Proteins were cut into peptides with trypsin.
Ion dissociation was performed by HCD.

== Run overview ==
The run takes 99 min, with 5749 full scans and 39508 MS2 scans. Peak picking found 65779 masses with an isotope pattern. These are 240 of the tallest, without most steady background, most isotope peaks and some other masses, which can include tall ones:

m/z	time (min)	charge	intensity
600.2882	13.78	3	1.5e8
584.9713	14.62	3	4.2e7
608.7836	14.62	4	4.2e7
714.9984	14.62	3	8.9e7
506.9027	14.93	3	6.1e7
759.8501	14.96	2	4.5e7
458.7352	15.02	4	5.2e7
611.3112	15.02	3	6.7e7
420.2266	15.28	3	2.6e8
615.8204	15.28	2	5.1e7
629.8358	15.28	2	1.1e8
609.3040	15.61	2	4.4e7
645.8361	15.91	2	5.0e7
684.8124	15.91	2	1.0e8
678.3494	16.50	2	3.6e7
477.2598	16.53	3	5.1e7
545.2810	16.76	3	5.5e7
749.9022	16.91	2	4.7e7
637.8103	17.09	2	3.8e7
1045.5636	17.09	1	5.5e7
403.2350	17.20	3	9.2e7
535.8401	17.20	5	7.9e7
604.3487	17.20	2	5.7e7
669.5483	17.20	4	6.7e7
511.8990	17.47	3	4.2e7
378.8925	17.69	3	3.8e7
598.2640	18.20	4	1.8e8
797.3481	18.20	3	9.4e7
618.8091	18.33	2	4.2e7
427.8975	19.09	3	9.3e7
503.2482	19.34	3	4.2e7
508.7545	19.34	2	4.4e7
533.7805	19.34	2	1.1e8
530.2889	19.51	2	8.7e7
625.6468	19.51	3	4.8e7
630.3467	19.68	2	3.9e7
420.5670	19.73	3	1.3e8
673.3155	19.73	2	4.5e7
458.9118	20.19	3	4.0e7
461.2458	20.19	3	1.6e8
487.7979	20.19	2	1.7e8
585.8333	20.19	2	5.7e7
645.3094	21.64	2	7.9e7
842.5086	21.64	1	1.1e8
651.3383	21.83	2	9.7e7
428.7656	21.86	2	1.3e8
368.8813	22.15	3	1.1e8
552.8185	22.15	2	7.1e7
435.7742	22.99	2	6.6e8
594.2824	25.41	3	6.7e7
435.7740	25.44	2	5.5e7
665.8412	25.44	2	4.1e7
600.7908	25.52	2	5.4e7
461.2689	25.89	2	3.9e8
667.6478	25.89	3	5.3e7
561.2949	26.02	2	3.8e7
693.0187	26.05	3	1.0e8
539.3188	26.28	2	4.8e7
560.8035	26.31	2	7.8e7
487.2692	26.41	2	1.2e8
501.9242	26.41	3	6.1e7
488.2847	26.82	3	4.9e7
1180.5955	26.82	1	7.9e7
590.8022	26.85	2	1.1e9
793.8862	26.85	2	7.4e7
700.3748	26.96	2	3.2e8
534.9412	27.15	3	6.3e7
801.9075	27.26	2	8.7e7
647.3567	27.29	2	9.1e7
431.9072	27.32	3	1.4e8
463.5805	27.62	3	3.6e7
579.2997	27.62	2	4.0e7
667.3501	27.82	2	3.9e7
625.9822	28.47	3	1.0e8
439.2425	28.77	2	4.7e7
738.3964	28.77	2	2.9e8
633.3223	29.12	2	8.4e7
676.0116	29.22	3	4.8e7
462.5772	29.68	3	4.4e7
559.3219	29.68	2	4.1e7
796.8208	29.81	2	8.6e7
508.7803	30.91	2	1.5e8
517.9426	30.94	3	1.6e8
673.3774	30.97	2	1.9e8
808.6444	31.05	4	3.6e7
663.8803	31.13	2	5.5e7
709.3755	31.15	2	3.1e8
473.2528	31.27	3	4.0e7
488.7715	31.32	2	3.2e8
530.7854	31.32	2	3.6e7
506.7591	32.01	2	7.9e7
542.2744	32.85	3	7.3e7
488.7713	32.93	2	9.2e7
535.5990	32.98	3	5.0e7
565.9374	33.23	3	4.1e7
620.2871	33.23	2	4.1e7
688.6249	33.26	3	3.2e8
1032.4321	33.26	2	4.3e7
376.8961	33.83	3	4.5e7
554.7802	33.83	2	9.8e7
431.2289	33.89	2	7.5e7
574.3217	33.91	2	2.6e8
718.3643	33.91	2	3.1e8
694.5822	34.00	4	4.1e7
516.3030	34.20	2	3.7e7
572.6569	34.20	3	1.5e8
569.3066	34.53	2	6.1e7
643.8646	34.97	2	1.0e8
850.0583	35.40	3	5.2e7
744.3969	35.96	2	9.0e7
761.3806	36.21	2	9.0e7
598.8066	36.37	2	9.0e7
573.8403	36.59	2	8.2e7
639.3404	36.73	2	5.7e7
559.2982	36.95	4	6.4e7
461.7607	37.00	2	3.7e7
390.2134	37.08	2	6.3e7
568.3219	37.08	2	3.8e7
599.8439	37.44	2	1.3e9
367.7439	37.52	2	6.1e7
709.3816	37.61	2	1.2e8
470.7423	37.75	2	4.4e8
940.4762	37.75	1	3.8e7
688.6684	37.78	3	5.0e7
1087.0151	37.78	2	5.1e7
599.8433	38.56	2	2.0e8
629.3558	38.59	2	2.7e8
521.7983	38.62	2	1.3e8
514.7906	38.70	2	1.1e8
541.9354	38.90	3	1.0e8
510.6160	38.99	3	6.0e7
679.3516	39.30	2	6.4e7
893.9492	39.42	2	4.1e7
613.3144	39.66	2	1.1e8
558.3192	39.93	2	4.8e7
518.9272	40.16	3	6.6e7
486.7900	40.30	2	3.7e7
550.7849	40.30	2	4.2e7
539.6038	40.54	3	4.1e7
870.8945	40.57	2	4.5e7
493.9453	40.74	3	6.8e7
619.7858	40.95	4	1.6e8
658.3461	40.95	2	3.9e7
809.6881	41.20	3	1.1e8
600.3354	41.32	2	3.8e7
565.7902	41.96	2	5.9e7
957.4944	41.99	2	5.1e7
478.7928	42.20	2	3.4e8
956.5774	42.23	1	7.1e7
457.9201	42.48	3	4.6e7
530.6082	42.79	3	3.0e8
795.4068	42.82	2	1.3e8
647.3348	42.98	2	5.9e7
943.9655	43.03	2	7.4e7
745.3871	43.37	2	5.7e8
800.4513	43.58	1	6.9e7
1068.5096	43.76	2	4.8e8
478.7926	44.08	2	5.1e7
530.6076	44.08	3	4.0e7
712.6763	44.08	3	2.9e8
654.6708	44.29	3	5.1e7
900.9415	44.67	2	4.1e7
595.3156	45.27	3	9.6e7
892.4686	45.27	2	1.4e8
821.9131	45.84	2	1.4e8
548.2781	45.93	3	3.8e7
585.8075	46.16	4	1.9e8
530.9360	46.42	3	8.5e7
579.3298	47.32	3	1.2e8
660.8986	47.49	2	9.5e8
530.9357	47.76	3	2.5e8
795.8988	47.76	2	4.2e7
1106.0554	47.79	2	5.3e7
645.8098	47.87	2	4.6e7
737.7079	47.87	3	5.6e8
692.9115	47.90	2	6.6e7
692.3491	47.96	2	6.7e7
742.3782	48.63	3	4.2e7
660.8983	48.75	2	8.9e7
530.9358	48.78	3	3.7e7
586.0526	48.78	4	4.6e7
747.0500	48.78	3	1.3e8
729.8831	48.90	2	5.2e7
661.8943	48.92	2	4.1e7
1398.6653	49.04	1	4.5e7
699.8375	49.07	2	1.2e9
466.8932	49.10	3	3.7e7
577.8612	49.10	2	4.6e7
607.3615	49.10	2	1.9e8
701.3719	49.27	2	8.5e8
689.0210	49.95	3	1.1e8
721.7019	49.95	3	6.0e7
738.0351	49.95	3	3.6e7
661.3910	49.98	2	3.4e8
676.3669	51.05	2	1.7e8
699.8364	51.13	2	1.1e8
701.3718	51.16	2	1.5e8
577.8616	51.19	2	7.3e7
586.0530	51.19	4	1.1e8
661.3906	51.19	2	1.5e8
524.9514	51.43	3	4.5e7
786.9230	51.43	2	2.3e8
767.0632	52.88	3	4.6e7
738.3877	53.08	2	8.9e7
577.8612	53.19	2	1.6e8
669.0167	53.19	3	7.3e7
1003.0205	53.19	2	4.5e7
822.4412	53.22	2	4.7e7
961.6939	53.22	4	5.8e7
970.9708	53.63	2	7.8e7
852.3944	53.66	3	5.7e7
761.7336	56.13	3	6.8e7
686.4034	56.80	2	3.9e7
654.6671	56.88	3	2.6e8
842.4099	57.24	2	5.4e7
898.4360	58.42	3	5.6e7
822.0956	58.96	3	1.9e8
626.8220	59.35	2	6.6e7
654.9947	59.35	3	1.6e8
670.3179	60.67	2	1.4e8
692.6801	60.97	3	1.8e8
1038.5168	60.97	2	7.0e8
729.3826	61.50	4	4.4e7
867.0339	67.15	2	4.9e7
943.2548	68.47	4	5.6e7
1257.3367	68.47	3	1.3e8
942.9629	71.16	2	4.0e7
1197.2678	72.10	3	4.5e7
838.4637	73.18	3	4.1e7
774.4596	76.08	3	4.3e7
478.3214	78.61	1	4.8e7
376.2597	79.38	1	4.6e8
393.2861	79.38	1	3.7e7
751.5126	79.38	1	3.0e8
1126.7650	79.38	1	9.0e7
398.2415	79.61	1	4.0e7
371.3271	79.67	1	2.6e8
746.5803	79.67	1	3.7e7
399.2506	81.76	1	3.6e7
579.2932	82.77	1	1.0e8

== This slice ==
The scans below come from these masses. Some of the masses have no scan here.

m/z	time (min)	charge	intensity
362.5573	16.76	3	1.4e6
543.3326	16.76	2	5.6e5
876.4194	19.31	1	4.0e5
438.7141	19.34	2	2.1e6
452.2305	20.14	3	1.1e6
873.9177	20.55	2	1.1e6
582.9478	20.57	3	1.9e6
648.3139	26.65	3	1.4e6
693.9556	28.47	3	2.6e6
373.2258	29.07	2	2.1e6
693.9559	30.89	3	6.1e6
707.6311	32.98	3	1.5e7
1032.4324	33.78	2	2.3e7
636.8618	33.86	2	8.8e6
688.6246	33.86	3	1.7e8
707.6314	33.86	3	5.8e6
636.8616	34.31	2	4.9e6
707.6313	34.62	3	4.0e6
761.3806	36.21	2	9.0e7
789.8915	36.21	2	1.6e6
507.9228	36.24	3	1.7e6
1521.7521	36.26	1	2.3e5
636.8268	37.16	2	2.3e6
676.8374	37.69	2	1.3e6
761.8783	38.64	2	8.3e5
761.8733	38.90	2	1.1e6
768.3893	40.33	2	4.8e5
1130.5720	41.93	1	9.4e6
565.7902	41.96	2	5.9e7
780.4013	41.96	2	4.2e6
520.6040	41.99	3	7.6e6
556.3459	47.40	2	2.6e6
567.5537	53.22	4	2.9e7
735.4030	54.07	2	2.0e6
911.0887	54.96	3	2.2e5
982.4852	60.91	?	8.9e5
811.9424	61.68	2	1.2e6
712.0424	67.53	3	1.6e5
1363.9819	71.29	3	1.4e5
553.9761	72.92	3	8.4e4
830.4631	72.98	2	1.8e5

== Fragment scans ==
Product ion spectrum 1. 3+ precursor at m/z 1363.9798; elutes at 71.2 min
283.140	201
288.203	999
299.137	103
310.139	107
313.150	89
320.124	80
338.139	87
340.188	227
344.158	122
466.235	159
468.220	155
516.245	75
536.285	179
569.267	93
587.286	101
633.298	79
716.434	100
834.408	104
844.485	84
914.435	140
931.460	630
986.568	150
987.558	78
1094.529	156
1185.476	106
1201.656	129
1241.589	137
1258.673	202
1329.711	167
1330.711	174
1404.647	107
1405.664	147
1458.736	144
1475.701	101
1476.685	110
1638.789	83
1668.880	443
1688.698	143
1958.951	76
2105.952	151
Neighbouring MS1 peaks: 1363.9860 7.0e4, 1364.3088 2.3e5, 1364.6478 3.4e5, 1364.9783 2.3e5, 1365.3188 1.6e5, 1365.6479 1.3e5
Candidate sequences:
#1 AATSGQAFPQC(cam)VFDHWDTLSSDPLEAGSQAAQLVTDIR (prob. 90%)
Peak labels: y2 at 288.203; y6 at 716.434; y7 at 844.485; y9 at 986.568; y11 at 1201.656; y12 at 1258.673; y13 at 1329.711; y14 at 1458.736; y16 at 1668.880; b6 at 516.245; b7 at 587.286; b4-H2O at 313.150; b7-H2O at 569.267; PLE internal at 340.188; SGQA internal at 344.158; y13 iso1 at 1330.711

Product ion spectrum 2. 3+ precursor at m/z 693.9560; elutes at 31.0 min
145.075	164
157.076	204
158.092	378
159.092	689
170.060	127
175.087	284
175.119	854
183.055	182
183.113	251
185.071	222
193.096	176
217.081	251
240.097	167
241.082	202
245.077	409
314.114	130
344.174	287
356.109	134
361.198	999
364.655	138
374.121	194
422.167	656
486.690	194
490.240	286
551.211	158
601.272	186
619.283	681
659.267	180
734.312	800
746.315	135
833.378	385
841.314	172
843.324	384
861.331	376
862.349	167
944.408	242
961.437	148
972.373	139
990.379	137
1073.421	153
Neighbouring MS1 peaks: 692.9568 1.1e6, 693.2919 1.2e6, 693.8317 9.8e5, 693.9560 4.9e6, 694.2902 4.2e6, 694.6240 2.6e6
Candidate sequences:
#1 W(ox)EREEDEEQVDEEWR (prob. 55%)
Peak labels: y1 at 175.119; y2 at 361.198; y3 at 490.240; y4 at 619.283; y5 at 734.312; y6 at 833.378; y7 at 961.437; b5 at 746.315; b6 at 861.331; b7 at 990.379; y1-NH3 at 158.092; y2-NH3 at 344.174; y4-H2O at 601.272; y7-NH3 at 944.408; y10-NH3^2 at 659.267; b2-H2O at 314.114; b5-H2O^2 at 364.655; b6-H2O at 843.324; b6-H2O^2 at 422.167; b7-H2O at 972.373; b7-H2O^2 at 486.690; b8-H2O^2 at 551.211; a1 at 175.087; ED-CO internal at 217.081; ED internal at 245.077; EED-H2O internal at 356.109; EED internal at 374.121; imm. W at 159.092

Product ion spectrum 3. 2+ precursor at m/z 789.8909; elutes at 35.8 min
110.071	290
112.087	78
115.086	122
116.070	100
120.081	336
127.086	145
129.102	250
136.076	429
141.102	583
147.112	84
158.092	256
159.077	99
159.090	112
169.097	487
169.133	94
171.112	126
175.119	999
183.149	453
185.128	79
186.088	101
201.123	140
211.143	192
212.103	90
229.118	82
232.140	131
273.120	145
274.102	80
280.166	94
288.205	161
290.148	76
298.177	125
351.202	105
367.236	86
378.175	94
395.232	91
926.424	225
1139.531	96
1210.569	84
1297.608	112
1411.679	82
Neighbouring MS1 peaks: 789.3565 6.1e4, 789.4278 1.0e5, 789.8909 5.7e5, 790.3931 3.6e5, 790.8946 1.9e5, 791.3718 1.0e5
Candidate sequences:
#1 APLSANVSE(cam)SYLDR (prob. 65%)
Peak labels: y1 at 175.119; y2 at 290.148; y7 at 926.424; y9 at 1139.531; y10 at 1210.569; y11 at 1297.608; b2 at 169.097; y1-NH3 at 158.092; y2-NH3 at 273.120; b4-H2O at 351.202; a2 at 141.102; SA internal at 159.077; PL-CO internal at 183.149; AN internal at 186.088; LS internal at 201.123; PL internal at 211.143; LD internal at 229.118; SE(cam) internal at 274.102; PLS-H2O internal at 280.166; PLS internal at 298.177; imm. R-NH3 at 112.087; imm. Y at 136.076

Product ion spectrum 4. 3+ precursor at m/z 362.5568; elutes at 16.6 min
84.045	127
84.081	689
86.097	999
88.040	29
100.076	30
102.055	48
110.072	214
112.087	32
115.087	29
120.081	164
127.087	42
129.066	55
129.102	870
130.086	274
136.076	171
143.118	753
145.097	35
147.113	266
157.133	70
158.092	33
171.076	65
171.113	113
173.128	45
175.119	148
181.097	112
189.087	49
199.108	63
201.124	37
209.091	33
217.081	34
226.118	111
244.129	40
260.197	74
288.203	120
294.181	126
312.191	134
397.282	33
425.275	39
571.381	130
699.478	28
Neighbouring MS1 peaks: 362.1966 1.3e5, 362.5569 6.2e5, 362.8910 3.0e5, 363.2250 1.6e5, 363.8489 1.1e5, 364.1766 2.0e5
Candidate sequences:
#1 AVTDKPTLIK (prob. 99%)
Peak labels: y1 at 147.113; y2 at 260.197; y5 at 571.381; y6 at 699.478; b2 at 171.113; y1-H2O at 129.102; y1-NH3 at 130.086; a2 at 143.118; VT-CO internal at 173.128; PT-H2O internal at 181.097; TD-CO internal at 189.087; PT internal at 199.108; VT internal at 201.124; TD internal at 217.081; DK internal at 244.129; PTL-H2O internal at 294.181; PTL internal at 312.191; PTLI internal at 425.275; imm. K-NH3 at 84.081; imm. L/I at 86.097; imm. D at 88.040

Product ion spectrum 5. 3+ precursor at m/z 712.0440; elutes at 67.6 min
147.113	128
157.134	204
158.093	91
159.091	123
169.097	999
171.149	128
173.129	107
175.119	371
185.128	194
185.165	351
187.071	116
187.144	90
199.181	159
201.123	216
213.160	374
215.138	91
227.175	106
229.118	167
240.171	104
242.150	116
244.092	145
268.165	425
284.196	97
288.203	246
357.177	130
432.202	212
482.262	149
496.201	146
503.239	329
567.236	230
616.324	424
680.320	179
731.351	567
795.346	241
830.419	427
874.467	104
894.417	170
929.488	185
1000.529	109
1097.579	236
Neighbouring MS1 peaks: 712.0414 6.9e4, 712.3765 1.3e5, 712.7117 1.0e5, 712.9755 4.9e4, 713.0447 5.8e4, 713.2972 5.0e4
Candidate sequences:
#1 VLLQDFTGVPAVVDLAC(pam)M(ox)R (prob. 40%)
Peak labels: y1 at 175.119; y3 at 496.201; y4 at 567.236; y5 at 680.320; y6 at 795.346; y7 at 894.417; b2 at 213.160; b8 at 874.467; y1-NH3 at 158.093; y3-CH4SO at 432.202; y4-CH4SO at 503.239; y5-CH4SO at 616.324; y6-CH4SO at 731.351; y7-CH4SO at 830.419; y8-CH4SO at 929.488; y9-CH4SO at 1000.529; y10-CH4SO at 1097.579; a2 at 185.165; VPA internal at 268.165; LQD internal at 357.177; PAVVD internal at 482.262

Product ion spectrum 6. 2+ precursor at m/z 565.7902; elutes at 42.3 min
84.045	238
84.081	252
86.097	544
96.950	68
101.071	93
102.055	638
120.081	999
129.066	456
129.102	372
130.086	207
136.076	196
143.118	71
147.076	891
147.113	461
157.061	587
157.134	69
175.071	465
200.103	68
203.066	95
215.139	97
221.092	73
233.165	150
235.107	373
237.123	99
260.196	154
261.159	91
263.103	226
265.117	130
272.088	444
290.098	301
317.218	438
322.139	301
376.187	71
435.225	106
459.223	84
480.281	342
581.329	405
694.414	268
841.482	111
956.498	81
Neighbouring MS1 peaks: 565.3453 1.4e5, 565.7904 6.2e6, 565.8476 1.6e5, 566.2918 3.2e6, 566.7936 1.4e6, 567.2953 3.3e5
Candidate sequences:
#1 SSDFLTYGLK (prob. 90%)
#2 SSDFLTYGIK (prob. 5%)
Peak labels (best match): y1 at 147.113; y2 at 260.196; y3 at 317.218; y4 at 480.281; y5 at 581.329; y6 at 694.414; y7 at 841.482; b2 at 175.071; b3 at 290.098; y1-H2O at 129.102; y1-NH3 at 130.086; b2-H2O at 157.061; b3-H2O at 272.088; a2 at 147.076; SD internal at 203.066; LT internal at 215.139; YG internal at 221.092; FL-CO internal at 233.165; DF-CO internal at 235.107; TY-CO internal at 237.123; FL internal at 261.159; DF internal at 263.103; TY internal at 265.117; TYG internal at 322.139; DFL internal at 376.187; LTYG internal at 435.225; imm. K-NH3 at 84.081; imm. L/I at 86.097; imm. F at 120.081; imm. Y at 136.076

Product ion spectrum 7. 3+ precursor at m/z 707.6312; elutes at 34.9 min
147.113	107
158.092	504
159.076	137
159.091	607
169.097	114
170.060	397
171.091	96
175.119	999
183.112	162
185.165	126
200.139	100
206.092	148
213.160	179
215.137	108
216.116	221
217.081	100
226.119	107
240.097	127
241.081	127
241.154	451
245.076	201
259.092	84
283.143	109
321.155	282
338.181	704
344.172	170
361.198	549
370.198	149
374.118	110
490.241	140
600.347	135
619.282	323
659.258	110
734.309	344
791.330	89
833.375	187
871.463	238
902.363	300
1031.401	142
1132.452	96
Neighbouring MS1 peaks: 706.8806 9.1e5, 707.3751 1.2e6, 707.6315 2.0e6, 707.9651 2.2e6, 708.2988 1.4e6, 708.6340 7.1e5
Candidate sequences:
#1 (cam)-WEREEDEEQVDEEWR (prob. 20%)
#2 WEREED(cam)EEQVDEEWR (prob. 15%)
#3 WEREE(cam)DEEQVDEEWR (prob. 10%)
#4 WE(cam)REEDEEQVDEEWR (prob. 10%)
Peak labels (best match): y1 at 175.119; y2 at 361.198; y3 at 490.241; y4 at 619.282; y5 at 734.309; y6 at 833.375; b6 at 902.363; b7 at 1031.401; y1-NH3 at 158.092; y2-NH3 at 344.172; y10-NH3^2 at 659.258; a1 at 216.116; ED-CO internal at 217.081; EE-H2O internal at 241.081; ED internal at 245.076; EE internal at 259.092; EED internal at 374.118; imm. W at 159.091

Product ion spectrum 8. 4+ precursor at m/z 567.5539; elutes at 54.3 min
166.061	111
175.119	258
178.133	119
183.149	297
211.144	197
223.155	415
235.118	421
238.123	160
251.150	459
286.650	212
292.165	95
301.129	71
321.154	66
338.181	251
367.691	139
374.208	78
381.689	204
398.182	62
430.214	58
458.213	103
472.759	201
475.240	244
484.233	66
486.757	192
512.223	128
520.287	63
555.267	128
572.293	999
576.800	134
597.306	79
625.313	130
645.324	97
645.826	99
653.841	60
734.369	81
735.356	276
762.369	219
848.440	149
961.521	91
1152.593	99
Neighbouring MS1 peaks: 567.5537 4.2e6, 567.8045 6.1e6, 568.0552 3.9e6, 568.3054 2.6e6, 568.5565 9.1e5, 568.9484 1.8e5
Candidate sequences:
#1 HLSC(cam)LHPIYK(cam)LLYPHYR (prob. 40%)
#2 HLSC(cam)LH(cam)PIYKLLYPHYR (prob. 25%)
#3 (cam)-HLSC(cam)LHPIYKLLYPHYR (prob. 5%)
Peak labels (best match): y1 at 175.119; y3 at 475.240; y3^2 at 238.123; y4 at 572.293; y4^2 at 286.650; y5 at 735.356; y6 at 848.440; y7 at 961.521; b2 at 251.150; b3 at 338.181; b10^2 at 653.841; y2-NH3 at 321.154; y3-NH3 at 458.213; y4-NH3 at 555.267; b10-NH3^2 at 645.324; a2 at 223.155; PI-CO internal at 183.149; PI internal at 211.144; HP internal at 235.118; HY internal at 301.129; PIY internal at 374.208; YPH internal at 398.182; b10-NH3^2 iso1 at 645.826

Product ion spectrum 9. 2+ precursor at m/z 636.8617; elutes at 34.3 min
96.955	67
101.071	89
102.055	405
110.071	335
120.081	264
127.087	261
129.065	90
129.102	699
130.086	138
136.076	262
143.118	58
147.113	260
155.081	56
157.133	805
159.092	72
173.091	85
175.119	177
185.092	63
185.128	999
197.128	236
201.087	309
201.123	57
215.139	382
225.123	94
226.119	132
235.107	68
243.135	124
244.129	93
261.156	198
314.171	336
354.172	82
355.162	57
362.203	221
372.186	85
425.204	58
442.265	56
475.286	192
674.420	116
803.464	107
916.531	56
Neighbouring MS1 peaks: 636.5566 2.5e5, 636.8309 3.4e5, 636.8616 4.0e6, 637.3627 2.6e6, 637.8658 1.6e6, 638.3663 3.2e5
Candidate sequences: unidentified

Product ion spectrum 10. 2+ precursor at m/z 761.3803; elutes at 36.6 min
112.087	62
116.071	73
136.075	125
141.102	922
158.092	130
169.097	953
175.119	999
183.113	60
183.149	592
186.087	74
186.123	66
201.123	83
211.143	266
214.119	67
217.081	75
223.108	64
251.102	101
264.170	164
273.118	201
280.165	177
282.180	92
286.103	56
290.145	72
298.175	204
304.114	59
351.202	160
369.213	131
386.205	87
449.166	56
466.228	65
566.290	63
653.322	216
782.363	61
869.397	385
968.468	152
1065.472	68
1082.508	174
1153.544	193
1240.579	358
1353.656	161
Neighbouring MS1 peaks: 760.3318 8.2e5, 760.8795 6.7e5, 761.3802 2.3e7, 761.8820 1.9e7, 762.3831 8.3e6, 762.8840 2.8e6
Candidate sequences:
#1 APLSANVSESYLDR (prob. 99%)
Peak labels: y1 at 175.119; y2 at 290.145; y4 at 566.290; y5 at 653.322; y6 at 782.363; y7 at 869.397; y8 at 968.468; y9 at 1082.508; y10 at 1153.544; y11 at 1240.579; y12 at 1353.656; b2 at 169.097; b3 at 282.180; b4 at 369.213; y1-NH3 at 158.092; y2-NH3 at 273.118; y3-NH3 at 386.205; y9-NH3 at 1065.472; b3-H2O at 264.170; b4-H2O at 351.202; a2 at 141.102; LS-H2O internal at 183.113; PL-CO internal at 183.149; AN internal at 186.087; NV-CO internal at 186.123; LS internal at 201.123; PL internal at 211.143; NV internal at 214.119; SE internal at 217.081; SY-CO internal at 223.108; SY internal at 251.102; PLS-H2O internal at 280.165; SES-H2O internal at 286.103; PLS internal at 298.175; SES internal at 304.114; imm. R-NH3 at 112.087; imm. Y at 136.075

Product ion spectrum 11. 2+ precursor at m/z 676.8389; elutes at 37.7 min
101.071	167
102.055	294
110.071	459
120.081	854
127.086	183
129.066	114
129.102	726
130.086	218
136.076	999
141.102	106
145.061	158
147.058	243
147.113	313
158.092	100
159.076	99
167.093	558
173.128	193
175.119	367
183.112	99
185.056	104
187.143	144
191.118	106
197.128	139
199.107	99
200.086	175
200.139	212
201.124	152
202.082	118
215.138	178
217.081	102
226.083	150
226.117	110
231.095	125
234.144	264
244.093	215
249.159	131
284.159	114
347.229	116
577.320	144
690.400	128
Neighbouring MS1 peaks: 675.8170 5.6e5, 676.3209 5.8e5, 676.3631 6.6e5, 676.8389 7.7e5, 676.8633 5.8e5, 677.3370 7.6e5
Candidate sequences:
#1 SGNEQFLTELSK (prob. 50%)
#2 SGNEQFLTEISK (prob. 50%)
Peak labels (best match): y1 at 147.113; y2 at 234.144; y3 at 347.229; y5 at 577.320; y6 at 690.400; b2 at 145.061; y1-H2O at 129.102; y1-NH3 at 130.086; imm. Q at 101.071; imm. E at 102.055; imm. F at 120.081

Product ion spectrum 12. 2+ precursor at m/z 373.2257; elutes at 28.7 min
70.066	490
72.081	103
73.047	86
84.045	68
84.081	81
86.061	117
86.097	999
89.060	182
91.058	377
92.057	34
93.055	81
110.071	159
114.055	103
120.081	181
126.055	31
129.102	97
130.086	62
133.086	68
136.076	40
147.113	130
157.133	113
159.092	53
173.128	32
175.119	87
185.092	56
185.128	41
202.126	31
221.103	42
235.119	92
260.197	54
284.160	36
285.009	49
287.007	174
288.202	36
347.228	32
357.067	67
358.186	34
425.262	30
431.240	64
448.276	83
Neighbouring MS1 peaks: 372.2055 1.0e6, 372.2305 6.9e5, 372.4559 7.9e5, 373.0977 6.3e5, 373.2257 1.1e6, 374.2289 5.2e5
Candidate sequences:
#1 (ac)-AAITSIK (prob. 99%)
Peak labels: y1 at 147.113; y2 at 260.197; y3 at 347.228; y4 at 448.276; b1 at 114.055; b2 at 185.092; y1-H2O at 129.102; y1-NH3 at 130.086; a1 at 86.061; imm. K-NH3 at 84.081; imm. L/I at 86.097

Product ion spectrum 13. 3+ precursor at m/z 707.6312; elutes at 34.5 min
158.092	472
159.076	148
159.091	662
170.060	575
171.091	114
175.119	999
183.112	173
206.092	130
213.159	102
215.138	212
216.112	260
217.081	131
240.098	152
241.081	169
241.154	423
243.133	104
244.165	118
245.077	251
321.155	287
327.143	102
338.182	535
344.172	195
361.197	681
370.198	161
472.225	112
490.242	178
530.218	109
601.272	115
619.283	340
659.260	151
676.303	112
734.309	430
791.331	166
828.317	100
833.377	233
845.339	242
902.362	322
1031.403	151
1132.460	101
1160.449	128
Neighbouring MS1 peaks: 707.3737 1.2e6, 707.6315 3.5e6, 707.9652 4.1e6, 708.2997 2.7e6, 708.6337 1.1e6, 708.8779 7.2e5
Candidate sequences:
#1 WEREEDE(cam)EQVDEEWR (prob. 35%)
#2 (cam)-WEREEDEEQVDEEWR (prob. 10%)
#3 WERE(cam)EDEEQVDEEWR (prob. 10%)
#4 WEREED(cam)EEQVDEEWR (prob. 5%)
Peak labels (best match): y1 at 175.119; y2 at 361.197; y3 at 490.242; y4 at 619.283; y5 at 734.309; y6 at 833.377; b3 at 472.225; b4 at 601.272; b6 at 845.339; b7 at 1031.403; b8 at 1160.449; y1-NH3 at 158.092; y2-NH3 at 344.172; b6-NH3 at 828.317; a8 at 1132.460; ED-CO internal at 217.081; ED internal at 245.077; REED internal at 530.218; imm. W at 159.091

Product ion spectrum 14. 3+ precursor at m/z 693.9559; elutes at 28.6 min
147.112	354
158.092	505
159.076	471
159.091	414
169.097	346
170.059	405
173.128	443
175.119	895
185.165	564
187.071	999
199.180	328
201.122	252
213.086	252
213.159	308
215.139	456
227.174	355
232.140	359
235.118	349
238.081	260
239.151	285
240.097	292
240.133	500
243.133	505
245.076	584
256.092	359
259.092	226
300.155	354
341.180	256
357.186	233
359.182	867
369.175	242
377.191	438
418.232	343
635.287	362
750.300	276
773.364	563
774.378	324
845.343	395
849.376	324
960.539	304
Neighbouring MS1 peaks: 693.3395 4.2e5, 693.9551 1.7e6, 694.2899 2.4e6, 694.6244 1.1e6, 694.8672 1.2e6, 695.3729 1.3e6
Candidate sequences:
#1 WEREEDEEQVDEEW(ox)R (prob. 40%)
Peak labels: y1 at 175.119; y2 at 377.191; y4 at 635.287; y5 at 750.300; y6 at 849.376; b6 at 845.343; y1-NH3 at 158.092; y2-H2O at 359.182; imm. W at 159.091

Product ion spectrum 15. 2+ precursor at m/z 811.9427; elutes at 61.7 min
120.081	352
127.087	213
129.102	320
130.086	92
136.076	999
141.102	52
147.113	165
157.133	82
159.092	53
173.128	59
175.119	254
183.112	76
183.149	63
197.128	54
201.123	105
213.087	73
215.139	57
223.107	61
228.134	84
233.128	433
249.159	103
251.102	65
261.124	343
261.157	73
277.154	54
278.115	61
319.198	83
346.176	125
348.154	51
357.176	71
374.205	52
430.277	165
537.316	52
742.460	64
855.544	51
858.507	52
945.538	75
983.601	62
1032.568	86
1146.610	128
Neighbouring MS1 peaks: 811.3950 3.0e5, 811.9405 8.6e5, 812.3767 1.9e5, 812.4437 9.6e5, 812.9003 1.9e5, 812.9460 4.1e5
Candidate sequences:
#1 LSYLNSSSIIDAALR (prob. 99%)
Peak labels: y1 at 175.119; y4 at 430.277; y8 at 858.507; y9 at 945.538; y10 at 1032.568; y11 at 1146.610; b2 at 201.123; b2-H2O at 183.112; b3-H2O at 346.176; a2 at 173.128; imm. Y at 136.076

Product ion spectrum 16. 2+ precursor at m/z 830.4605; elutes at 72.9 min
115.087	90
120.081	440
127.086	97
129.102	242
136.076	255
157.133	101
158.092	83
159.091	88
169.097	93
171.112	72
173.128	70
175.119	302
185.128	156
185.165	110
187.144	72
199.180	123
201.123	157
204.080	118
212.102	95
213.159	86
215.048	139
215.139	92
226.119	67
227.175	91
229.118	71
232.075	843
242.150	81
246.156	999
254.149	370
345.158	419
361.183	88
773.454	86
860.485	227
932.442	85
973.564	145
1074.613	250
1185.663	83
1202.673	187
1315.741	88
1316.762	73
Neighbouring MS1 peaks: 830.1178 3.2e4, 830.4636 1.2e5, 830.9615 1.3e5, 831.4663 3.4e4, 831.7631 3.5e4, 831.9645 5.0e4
Candidate sequences:
#1 AC(cam)LLQTLSSLVLDAR (prob. 99%)
Peak labels: y1 at 175.119; y2 at 246.156; y3 at 361.183; y7 at 773.454; y8 at 860.485; y9 at 973.564; y10 at 1074.613; y11 at 1202.673; b2 at 232.075; b3 at 345.158; y1-NH3 at 158.092; a2 at 204.080; LS-CO internal at 173.128; LV-CO internal at 185.165; TL-CO internal at 187.144; LL-CO internal at 199.180; LS internal at 201.123; LV internal at 213.159; TL internal at 215.139; LL internal at 227.175; LD internal at 229.118; LQ internal at 242.150

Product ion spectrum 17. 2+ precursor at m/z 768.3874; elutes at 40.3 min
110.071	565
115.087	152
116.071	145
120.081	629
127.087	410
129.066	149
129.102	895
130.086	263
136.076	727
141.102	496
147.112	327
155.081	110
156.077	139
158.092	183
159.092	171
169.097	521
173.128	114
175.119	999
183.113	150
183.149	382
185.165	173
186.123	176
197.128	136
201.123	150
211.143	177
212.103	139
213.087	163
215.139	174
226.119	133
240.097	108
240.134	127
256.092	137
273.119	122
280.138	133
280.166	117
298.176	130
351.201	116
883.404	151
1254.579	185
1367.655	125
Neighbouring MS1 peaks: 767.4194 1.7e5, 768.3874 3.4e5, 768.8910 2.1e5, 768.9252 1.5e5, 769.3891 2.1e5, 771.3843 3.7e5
Candidate sequences:
#1 APLSANVSE(me)SYLDR (prob. 25%)
#2 APLSANVSESYLD(me)R (prob. 10%)
Peak labels (best match): y1 at 175.119; y7 at 883.404; y11 at 1254.579; y12 at 1367.655; b2 at 169.097; y1-NH3 at 158.092; y2-NH3 at 273.119; b4-H2O at 351.201; a2 at 141.102; imm. Y at 136.076

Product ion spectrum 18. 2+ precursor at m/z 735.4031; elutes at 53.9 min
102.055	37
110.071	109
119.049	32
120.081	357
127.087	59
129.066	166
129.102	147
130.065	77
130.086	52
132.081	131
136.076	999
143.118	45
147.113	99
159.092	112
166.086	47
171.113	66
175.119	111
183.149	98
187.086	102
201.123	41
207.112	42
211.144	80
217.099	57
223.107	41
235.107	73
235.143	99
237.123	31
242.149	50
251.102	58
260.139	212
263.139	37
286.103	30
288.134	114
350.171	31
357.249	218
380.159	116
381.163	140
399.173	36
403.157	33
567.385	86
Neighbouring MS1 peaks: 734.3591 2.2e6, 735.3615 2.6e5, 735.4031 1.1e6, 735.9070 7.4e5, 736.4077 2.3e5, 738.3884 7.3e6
Candidate sequences:
#1 TWDTSALQPLPLK (prob. 90%)
Peak labels: y1 at 147.113; y3 at 357.249; y5 at 567.385; b2 at 288.134; b3 at 403.157; y1-H2O at 129.102; y1-NH3 at 130.086; a2 at 260.139; imm. W at 159.092

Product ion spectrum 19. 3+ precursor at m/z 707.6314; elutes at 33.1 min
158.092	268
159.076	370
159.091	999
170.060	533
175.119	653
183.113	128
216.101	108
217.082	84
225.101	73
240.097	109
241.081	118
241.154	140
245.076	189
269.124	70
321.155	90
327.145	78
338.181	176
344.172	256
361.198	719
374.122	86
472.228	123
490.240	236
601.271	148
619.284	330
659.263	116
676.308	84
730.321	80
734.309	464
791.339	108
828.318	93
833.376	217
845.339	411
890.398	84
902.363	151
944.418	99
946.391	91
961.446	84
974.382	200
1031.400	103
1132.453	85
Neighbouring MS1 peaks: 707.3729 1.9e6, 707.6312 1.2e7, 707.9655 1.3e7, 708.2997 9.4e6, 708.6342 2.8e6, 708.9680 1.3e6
Candidate sequences:
#1 WEREEDEE(cam)QVDEEWR (prob. 50%)
#2 WEREEDE(cam)EQVDEEWR (prob. 15%)
#3 WEREED(cam)EEQVDEEWR (prob. 5%)
Peak labels (best match): y1 at 175.119; y2 at 361.198; y3 at 490.240; y4 at 619.284; y5 at 734.309; y6 at 833.376; y7 at 961.446; b3 at 472.228; b4 at 601.271; b5 at 730.321; b6 at 845.339; b7 at 974.382; y1-NH3 at 158.092; y2-NH3 at 344.172; y7-NH3 at 944.418; b6-NH3 at 828.318; a7 at 946.391; ED-CO internal at 217.082; ED internal at 245.076; EED internal at 374.122; imm. W at 159.091

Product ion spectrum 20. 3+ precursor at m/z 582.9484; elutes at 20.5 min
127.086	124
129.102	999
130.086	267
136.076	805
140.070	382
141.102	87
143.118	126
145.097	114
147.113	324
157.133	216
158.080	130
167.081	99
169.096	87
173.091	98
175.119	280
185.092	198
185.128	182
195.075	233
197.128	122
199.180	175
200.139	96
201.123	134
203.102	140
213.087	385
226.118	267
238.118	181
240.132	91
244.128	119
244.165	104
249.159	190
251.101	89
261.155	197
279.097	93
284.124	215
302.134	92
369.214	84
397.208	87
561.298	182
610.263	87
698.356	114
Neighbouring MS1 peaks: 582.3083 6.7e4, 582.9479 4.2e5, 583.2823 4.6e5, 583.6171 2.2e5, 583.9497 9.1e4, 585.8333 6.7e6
Candidate sequences:
#1 ETALLYDDQHSAAANK (prob. 90%)
Peak labels: y1 at 147.113; y2 at 261.155; y6 at 561.298; y7 at 698.356; y11^2 at 610.263; b3 at 302.134; y1-H2O at 129.102; y1-NH3 at 130.086; y2-NH3 at 244.128; b2-H2O at 213.087; b3-H2O at 284.124; b4-H2O at 397.208; a2 at 203.102; imm. Y at 136.076

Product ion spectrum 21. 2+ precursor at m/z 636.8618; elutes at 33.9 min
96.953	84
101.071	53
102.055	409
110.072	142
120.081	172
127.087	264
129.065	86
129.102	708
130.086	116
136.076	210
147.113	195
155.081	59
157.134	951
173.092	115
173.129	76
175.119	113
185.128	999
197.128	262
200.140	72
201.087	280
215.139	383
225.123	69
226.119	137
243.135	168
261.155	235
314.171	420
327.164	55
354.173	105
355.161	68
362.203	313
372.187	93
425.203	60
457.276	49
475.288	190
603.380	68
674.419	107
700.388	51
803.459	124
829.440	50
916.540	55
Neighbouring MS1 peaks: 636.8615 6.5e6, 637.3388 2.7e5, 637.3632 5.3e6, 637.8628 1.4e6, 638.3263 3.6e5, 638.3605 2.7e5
Candidate sequences: no peptide assigned

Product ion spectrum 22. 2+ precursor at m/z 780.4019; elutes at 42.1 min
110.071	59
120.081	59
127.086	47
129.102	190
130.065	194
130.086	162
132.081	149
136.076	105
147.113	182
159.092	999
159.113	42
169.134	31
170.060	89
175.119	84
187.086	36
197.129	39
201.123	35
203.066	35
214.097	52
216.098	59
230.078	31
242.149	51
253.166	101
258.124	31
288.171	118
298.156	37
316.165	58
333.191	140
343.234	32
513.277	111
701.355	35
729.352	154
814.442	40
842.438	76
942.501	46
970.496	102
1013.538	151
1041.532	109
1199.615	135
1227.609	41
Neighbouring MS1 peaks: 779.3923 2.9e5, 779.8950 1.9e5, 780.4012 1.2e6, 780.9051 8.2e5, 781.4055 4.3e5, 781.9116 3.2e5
Candidate sequences:
#1 LRQDSELQAWWK (prob. 99%)
Peak labels: y1 at 147.113; y2 at 333.191; b4 at 513.277; b6 at 729.352; b7 at 842.438; b8 at 970.496; b9 at 1041.532; b10 at 1227.609; y1-H2O at 129.102; y1-NH3 at 130.086; y2-NH3 at 316.165; b2-NH3 at 253.166; a6 at 701.355; a7 at 814.442; a8 at 942.501; a9 at 1013.538; a10 at 1199.615; DS internal at 203.066; LQ internal at 242.149; AW internal at 258.124; imm. W at 159.092

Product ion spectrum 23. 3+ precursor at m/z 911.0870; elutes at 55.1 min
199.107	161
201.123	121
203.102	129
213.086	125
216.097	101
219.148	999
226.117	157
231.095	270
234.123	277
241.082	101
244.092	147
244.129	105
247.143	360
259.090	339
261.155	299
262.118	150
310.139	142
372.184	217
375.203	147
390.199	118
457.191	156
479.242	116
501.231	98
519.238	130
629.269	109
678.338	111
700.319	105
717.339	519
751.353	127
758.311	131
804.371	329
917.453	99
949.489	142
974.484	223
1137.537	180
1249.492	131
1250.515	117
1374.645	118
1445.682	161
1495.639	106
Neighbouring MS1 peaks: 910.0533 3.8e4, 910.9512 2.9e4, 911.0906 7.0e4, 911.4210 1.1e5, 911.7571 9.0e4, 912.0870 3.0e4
Candidate sequences:
#1 FVTEFQDHTFENVYGLSPTEENK (prob. 90%)
Peak labels: y2 at 261.155; y3 at 390.199; y4 at 519.238; y6 at 717.339; y7 at 804.371; y8 at 917.453; y9 at 974.484; y10 at 1137.537; b2 at 247.143; b12 at 1495.639; y2-NH3 at 244.129; y3-H2O at 372.184; y4-H2O at 501.231; y6-NH3 at 700.319; a2 at 219.148; PT internal at 199.107; VT internal at 201.123; TE-CO internal at 203.102; TE-H2O internal at 213.086; QD-CO internal at 216.097; TE internal at 231.095; EE-H2O internal at 241.082; QD internal at 244.092; EE internal at 259.090; PTEE internal at 457.191

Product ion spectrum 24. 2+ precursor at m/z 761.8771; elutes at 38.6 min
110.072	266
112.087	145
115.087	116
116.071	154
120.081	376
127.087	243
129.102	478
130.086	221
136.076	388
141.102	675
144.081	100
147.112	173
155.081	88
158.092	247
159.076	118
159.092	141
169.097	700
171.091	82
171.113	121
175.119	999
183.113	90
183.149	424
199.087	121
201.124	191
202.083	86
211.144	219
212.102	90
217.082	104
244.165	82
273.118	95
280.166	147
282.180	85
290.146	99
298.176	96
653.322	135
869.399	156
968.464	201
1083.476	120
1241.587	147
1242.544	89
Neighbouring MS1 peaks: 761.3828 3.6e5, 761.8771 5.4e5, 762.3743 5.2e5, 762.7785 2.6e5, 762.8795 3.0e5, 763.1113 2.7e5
Relative to scan 10, this peptide measures about 0.99 Da heavier. Recurring here: scan 10's b2, b3, y1, y2, y5, y7 and y8. Moved by the same mass: that scan's y11 to 1241.587.
Candidate sequences:
#1 APLSAN(deam)VSESYLDR (prob. 80%)
#2 APLSANVSESYLDR isolated at M+1 (prob. 5%)
Peak labels (best match): y1 at 175.119; y2 at 290.146; y5 at 653.322; y7 at 869.399; y8 at 968.464; y9 at 1083.476; y11 at 1241.587; b2 at 169.097; b3 at 282.180; y1-NH3 at 158.092; y2-NH3 at 273.118; a2 at 141.102; SA internal at 159.076; LS-H2O internal at 183.113; PL-CO internal at 183.149; LS internal at 201.124; PL internal at 211.144; SE internal at 217.082; PLS-H2O internal at 280.166; PLS internal at 298.176; imm. R-NH3 at 112.087; imm. Y at 136.076

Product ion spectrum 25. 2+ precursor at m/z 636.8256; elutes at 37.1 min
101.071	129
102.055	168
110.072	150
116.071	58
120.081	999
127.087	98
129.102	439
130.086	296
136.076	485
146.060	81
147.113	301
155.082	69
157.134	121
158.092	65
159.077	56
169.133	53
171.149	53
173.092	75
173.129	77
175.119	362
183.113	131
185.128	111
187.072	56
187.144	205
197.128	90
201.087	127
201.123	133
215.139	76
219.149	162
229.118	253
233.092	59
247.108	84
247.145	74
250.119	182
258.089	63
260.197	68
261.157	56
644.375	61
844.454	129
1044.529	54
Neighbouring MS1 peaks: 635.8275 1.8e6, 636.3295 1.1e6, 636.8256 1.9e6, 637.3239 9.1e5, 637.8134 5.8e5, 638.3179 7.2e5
Candidate sequences:
#1 LDAEAEENLLR (prob. 90%)
Peak labels: y1 at 175.119; y5 at 644.375; y7 at 844.454; y9 at 1044.529; b2 at 229.118; y1-NH3 at 158.092; a2 at 201.123; imm. E at 102.055

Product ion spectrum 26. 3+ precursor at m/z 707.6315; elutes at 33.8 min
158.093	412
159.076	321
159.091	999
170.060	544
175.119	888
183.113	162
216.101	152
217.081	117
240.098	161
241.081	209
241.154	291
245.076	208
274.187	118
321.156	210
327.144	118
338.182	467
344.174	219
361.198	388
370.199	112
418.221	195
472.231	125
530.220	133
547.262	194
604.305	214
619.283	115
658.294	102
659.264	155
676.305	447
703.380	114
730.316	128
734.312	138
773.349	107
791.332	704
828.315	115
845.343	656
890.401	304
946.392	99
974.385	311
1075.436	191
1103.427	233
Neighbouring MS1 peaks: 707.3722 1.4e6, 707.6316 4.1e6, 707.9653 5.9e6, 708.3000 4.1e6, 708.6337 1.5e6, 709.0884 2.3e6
Candidate sequences:
#1 WEREEDEEQVDEE(cam)WR (prob. 70%)
Peak labels: y1 at 175.119; y2 at 361.198; y3 at 547.262; y4 at 676.305; y5 at 791.332; y6 at 890.401; b3 at 472.231; b5 at 730.316; b6 at 845.343; b7 at 974.385; b8 at 1103.427; y1-NH3 at 158.093; y2-NH3 at 344.174; y4-H2O at 658.294; b6-NH3 at 828.315; a7 at 946.392; a8 at 1075.436; ED-CO internal at 217.081; ED internal at 245.076; REED internal at 530.220; imm. W at 159.091

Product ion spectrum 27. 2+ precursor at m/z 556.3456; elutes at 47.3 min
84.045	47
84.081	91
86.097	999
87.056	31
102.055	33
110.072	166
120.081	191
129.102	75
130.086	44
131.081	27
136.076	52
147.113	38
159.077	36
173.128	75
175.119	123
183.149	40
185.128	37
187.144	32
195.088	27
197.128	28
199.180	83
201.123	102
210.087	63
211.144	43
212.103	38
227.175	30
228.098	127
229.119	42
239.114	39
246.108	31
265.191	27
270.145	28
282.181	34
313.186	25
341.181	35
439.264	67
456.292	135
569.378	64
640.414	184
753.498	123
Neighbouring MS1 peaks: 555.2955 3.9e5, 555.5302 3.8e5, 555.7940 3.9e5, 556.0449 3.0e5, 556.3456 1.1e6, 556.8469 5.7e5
Candidate sequences:
#1 ASSLLAIPLAR (prob. 99%)
Peak labels: y1 at 175.119; y4 at 456.292; y5 at 569.378; y6 at 640.414; y7 at 753.498; b2 at 159.077; b3 at 246.108; y4-NH3 at 439.264; b3-H2O at 228.098; b4-H2O at 341.181; a2 at 131.081; SL-CO internal at 173.128; IP-CO internal at 183.149; LA internal at 185.128; LL-CO internal at 199.180; SL internal at 201.123; IP internal at 211.144; LL internal at 227.175; AIP internal at 282.181; imm. L/I at 86.097

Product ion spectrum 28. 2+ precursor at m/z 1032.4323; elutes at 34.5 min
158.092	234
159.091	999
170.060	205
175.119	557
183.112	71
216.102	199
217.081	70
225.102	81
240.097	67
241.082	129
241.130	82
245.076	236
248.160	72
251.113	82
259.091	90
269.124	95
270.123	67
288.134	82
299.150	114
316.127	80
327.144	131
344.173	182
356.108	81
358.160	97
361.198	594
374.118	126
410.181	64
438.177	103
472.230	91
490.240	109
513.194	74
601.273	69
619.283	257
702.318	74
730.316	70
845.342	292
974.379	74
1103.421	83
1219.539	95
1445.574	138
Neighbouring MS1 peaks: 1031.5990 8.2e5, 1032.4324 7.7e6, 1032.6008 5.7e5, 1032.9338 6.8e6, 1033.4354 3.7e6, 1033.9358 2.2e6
Candidate sequences:
#1 WEREEDEEQVDEEWR (prob. 99%)
Peak labels: y1 at 175.119; y2 at 361.198; y3 at 490.240; y4 at 619.283; b2 at 316.127; b3 at 472.230; b4 at 601.273; b5 at 730.316; b6 at 845.342; b7 at 974.379; b8 at 1103.421; b11 at 1445.574; y1-NH3 at 158.092; y2-NH3 at 344.173; a2 at 288.134; a5 at 702.318; ED-CO internal at 217.081; EE-H2O internal at 241.082; ED internal at 245.076; EE internal at 259.091; EED-H2O internal at 356.108; EED internal at 374.118; imm. W at 159.091

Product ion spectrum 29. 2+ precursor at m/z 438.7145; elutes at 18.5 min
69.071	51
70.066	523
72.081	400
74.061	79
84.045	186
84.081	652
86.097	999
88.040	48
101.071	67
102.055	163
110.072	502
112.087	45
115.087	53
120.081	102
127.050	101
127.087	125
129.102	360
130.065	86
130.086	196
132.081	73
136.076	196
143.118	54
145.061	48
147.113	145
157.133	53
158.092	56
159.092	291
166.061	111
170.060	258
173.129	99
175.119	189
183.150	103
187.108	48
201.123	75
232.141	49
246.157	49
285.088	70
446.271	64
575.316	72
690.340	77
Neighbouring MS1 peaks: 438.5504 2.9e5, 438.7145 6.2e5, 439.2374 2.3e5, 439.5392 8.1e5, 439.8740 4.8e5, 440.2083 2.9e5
Candidate sequences:
#1 WDETVAR (prob. 98%)
Peak labels: y1 at 175.119; y2 at 246.157; y4 at 446.271; y5 at 575.316; y6 at 690.340; y1-NH3 at 158.092; imm. V at 72.081; imm. T at 74.061; imm. E-H2O at 84.045; imm. D at 88.040; imm. E at 102.055; imm. R-NH3 at 112.087; imm. W at 159.092

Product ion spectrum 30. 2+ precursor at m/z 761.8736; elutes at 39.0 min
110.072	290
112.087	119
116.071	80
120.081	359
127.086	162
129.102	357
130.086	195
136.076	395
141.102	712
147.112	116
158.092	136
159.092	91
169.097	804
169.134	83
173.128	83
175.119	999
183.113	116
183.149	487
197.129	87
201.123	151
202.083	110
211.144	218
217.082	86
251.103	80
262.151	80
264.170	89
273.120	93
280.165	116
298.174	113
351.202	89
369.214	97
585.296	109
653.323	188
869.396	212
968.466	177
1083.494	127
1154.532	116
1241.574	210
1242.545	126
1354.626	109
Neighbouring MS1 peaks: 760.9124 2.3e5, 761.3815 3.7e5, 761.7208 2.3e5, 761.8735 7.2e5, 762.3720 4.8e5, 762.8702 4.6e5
Against scan 10, this peptide measures about 0.99 Da heavier. Recurring here: that scan's b2, b4, y1, y5, y7 and y8. Shifted by that mass: scan 10's y9 to 1083.494, y10 to 1154.532, y11 to 1241.574.
Candidate sequences:
#1 APLSAN(deam)VSESYLDR (prob. 99%)
Peak labels: y1 at 175.119; y5 at 653.323; y7 at 869.396; y8 at 968.466; y9 at 1083.494; y10 at 1154.532; y11 at 1241.574; b2 at 169.097; b4 at 369.214; y1-NH3 at 158.092; y2-NH3 at 273.120; b3-H2O at 264.170; b4-H2O at 351.202; a2 at 141.102; LS-CO internal at 173.128; LS-H2O internal at 183.113; PL-CO internal at 183.149; LS internal at 201.123; PL internal at 211.144; SE internal at 217.082; SY internal at 251.103; PLS-H2O internal at 280.165; PLS internal at 298.174; imm. R-NH3 at 112.087; imm. Y at 136.076

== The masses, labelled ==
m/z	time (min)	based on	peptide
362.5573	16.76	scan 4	AVTDKPTLIK
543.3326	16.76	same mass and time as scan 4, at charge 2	AVTDKPTLIK
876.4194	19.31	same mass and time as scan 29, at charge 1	WDETVAR
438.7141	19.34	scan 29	WDETVAR
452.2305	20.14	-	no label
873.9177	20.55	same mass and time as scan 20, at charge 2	ETALLYDDQHSAAANK
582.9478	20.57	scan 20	ETALLYDDQHSAAANK
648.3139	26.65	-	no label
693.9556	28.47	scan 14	WEREEDEEQVDEEW(ox)R (only a guess)
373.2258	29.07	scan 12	(ac)-AAITSIK
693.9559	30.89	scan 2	W(ox)EREEDEEQVDEEWR (uncertain)
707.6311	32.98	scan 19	WEREEDEE(cam)QVDEEWR (only a guess)
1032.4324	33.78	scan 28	WEREEDEEQVDEEWR
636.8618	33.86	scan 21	no label
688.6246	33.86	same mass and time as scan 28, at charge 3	WEREEDEEQVDEEWR
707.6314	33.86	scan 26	WEREEDEEQVDEE(cam)WR (uncertain)
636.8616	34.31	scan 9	no label
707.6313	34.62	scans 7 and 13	WEREEDE(cam)EQVDEEWR (only a guess)
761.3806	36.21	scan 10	APLSANVSESYLDR
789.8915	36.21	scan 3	APLSANVSE(cam)SYLDR (uncertain)
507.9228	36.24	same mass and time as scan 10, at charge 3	APLSANVSESYLDR
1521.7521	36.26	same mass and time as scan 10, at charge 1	APLSANVSESYLDR
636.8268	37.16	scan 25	LDAEAEENLLR
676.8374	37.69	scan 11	SGNEQFLTELSK (I or L uncertain)
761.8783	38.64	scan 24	APLSAN(deam)VSESYLDR (uncertain)
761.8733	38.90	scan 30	APLSAN(deam)VSESYLDR
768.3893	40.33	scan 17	APLSANVSE(me)SYLDR (only a guess)
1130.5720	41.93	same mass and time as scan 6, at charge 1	SSDFLTYGLK
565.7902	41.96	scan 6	SSDFLTYGLK
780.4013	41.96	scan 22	LRQDSELQAWWK
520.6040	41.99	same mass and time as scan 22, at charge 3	LRQDSELQAWWK
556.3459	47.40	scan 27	ASSLLAIPLAR
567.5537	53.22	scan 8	HLSC(cam)LHPIYK(cam)LLYPHYR (only a guess)
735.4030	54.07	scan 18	TWDTSALQPLPLK
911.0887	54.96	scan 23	FVTEFQDHTFENVYGLSPTEENK
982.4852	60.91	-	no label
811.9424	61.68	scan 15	LSYLNSSSIIDAALR
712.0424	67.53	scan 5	VLLQDFTGVPAVVDLAC(pam)M(ox)R (only a guess)
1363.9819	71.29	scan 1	AATSGQAFPQC(cam)VFDHWDTLSSDPLEAGSQAAQLVTDIR
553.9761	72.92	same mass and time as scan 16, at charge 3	AC(cam)LLQTLSSLVLDAR
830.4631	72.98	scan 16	AC(cam)LLQTLSSLVLDAR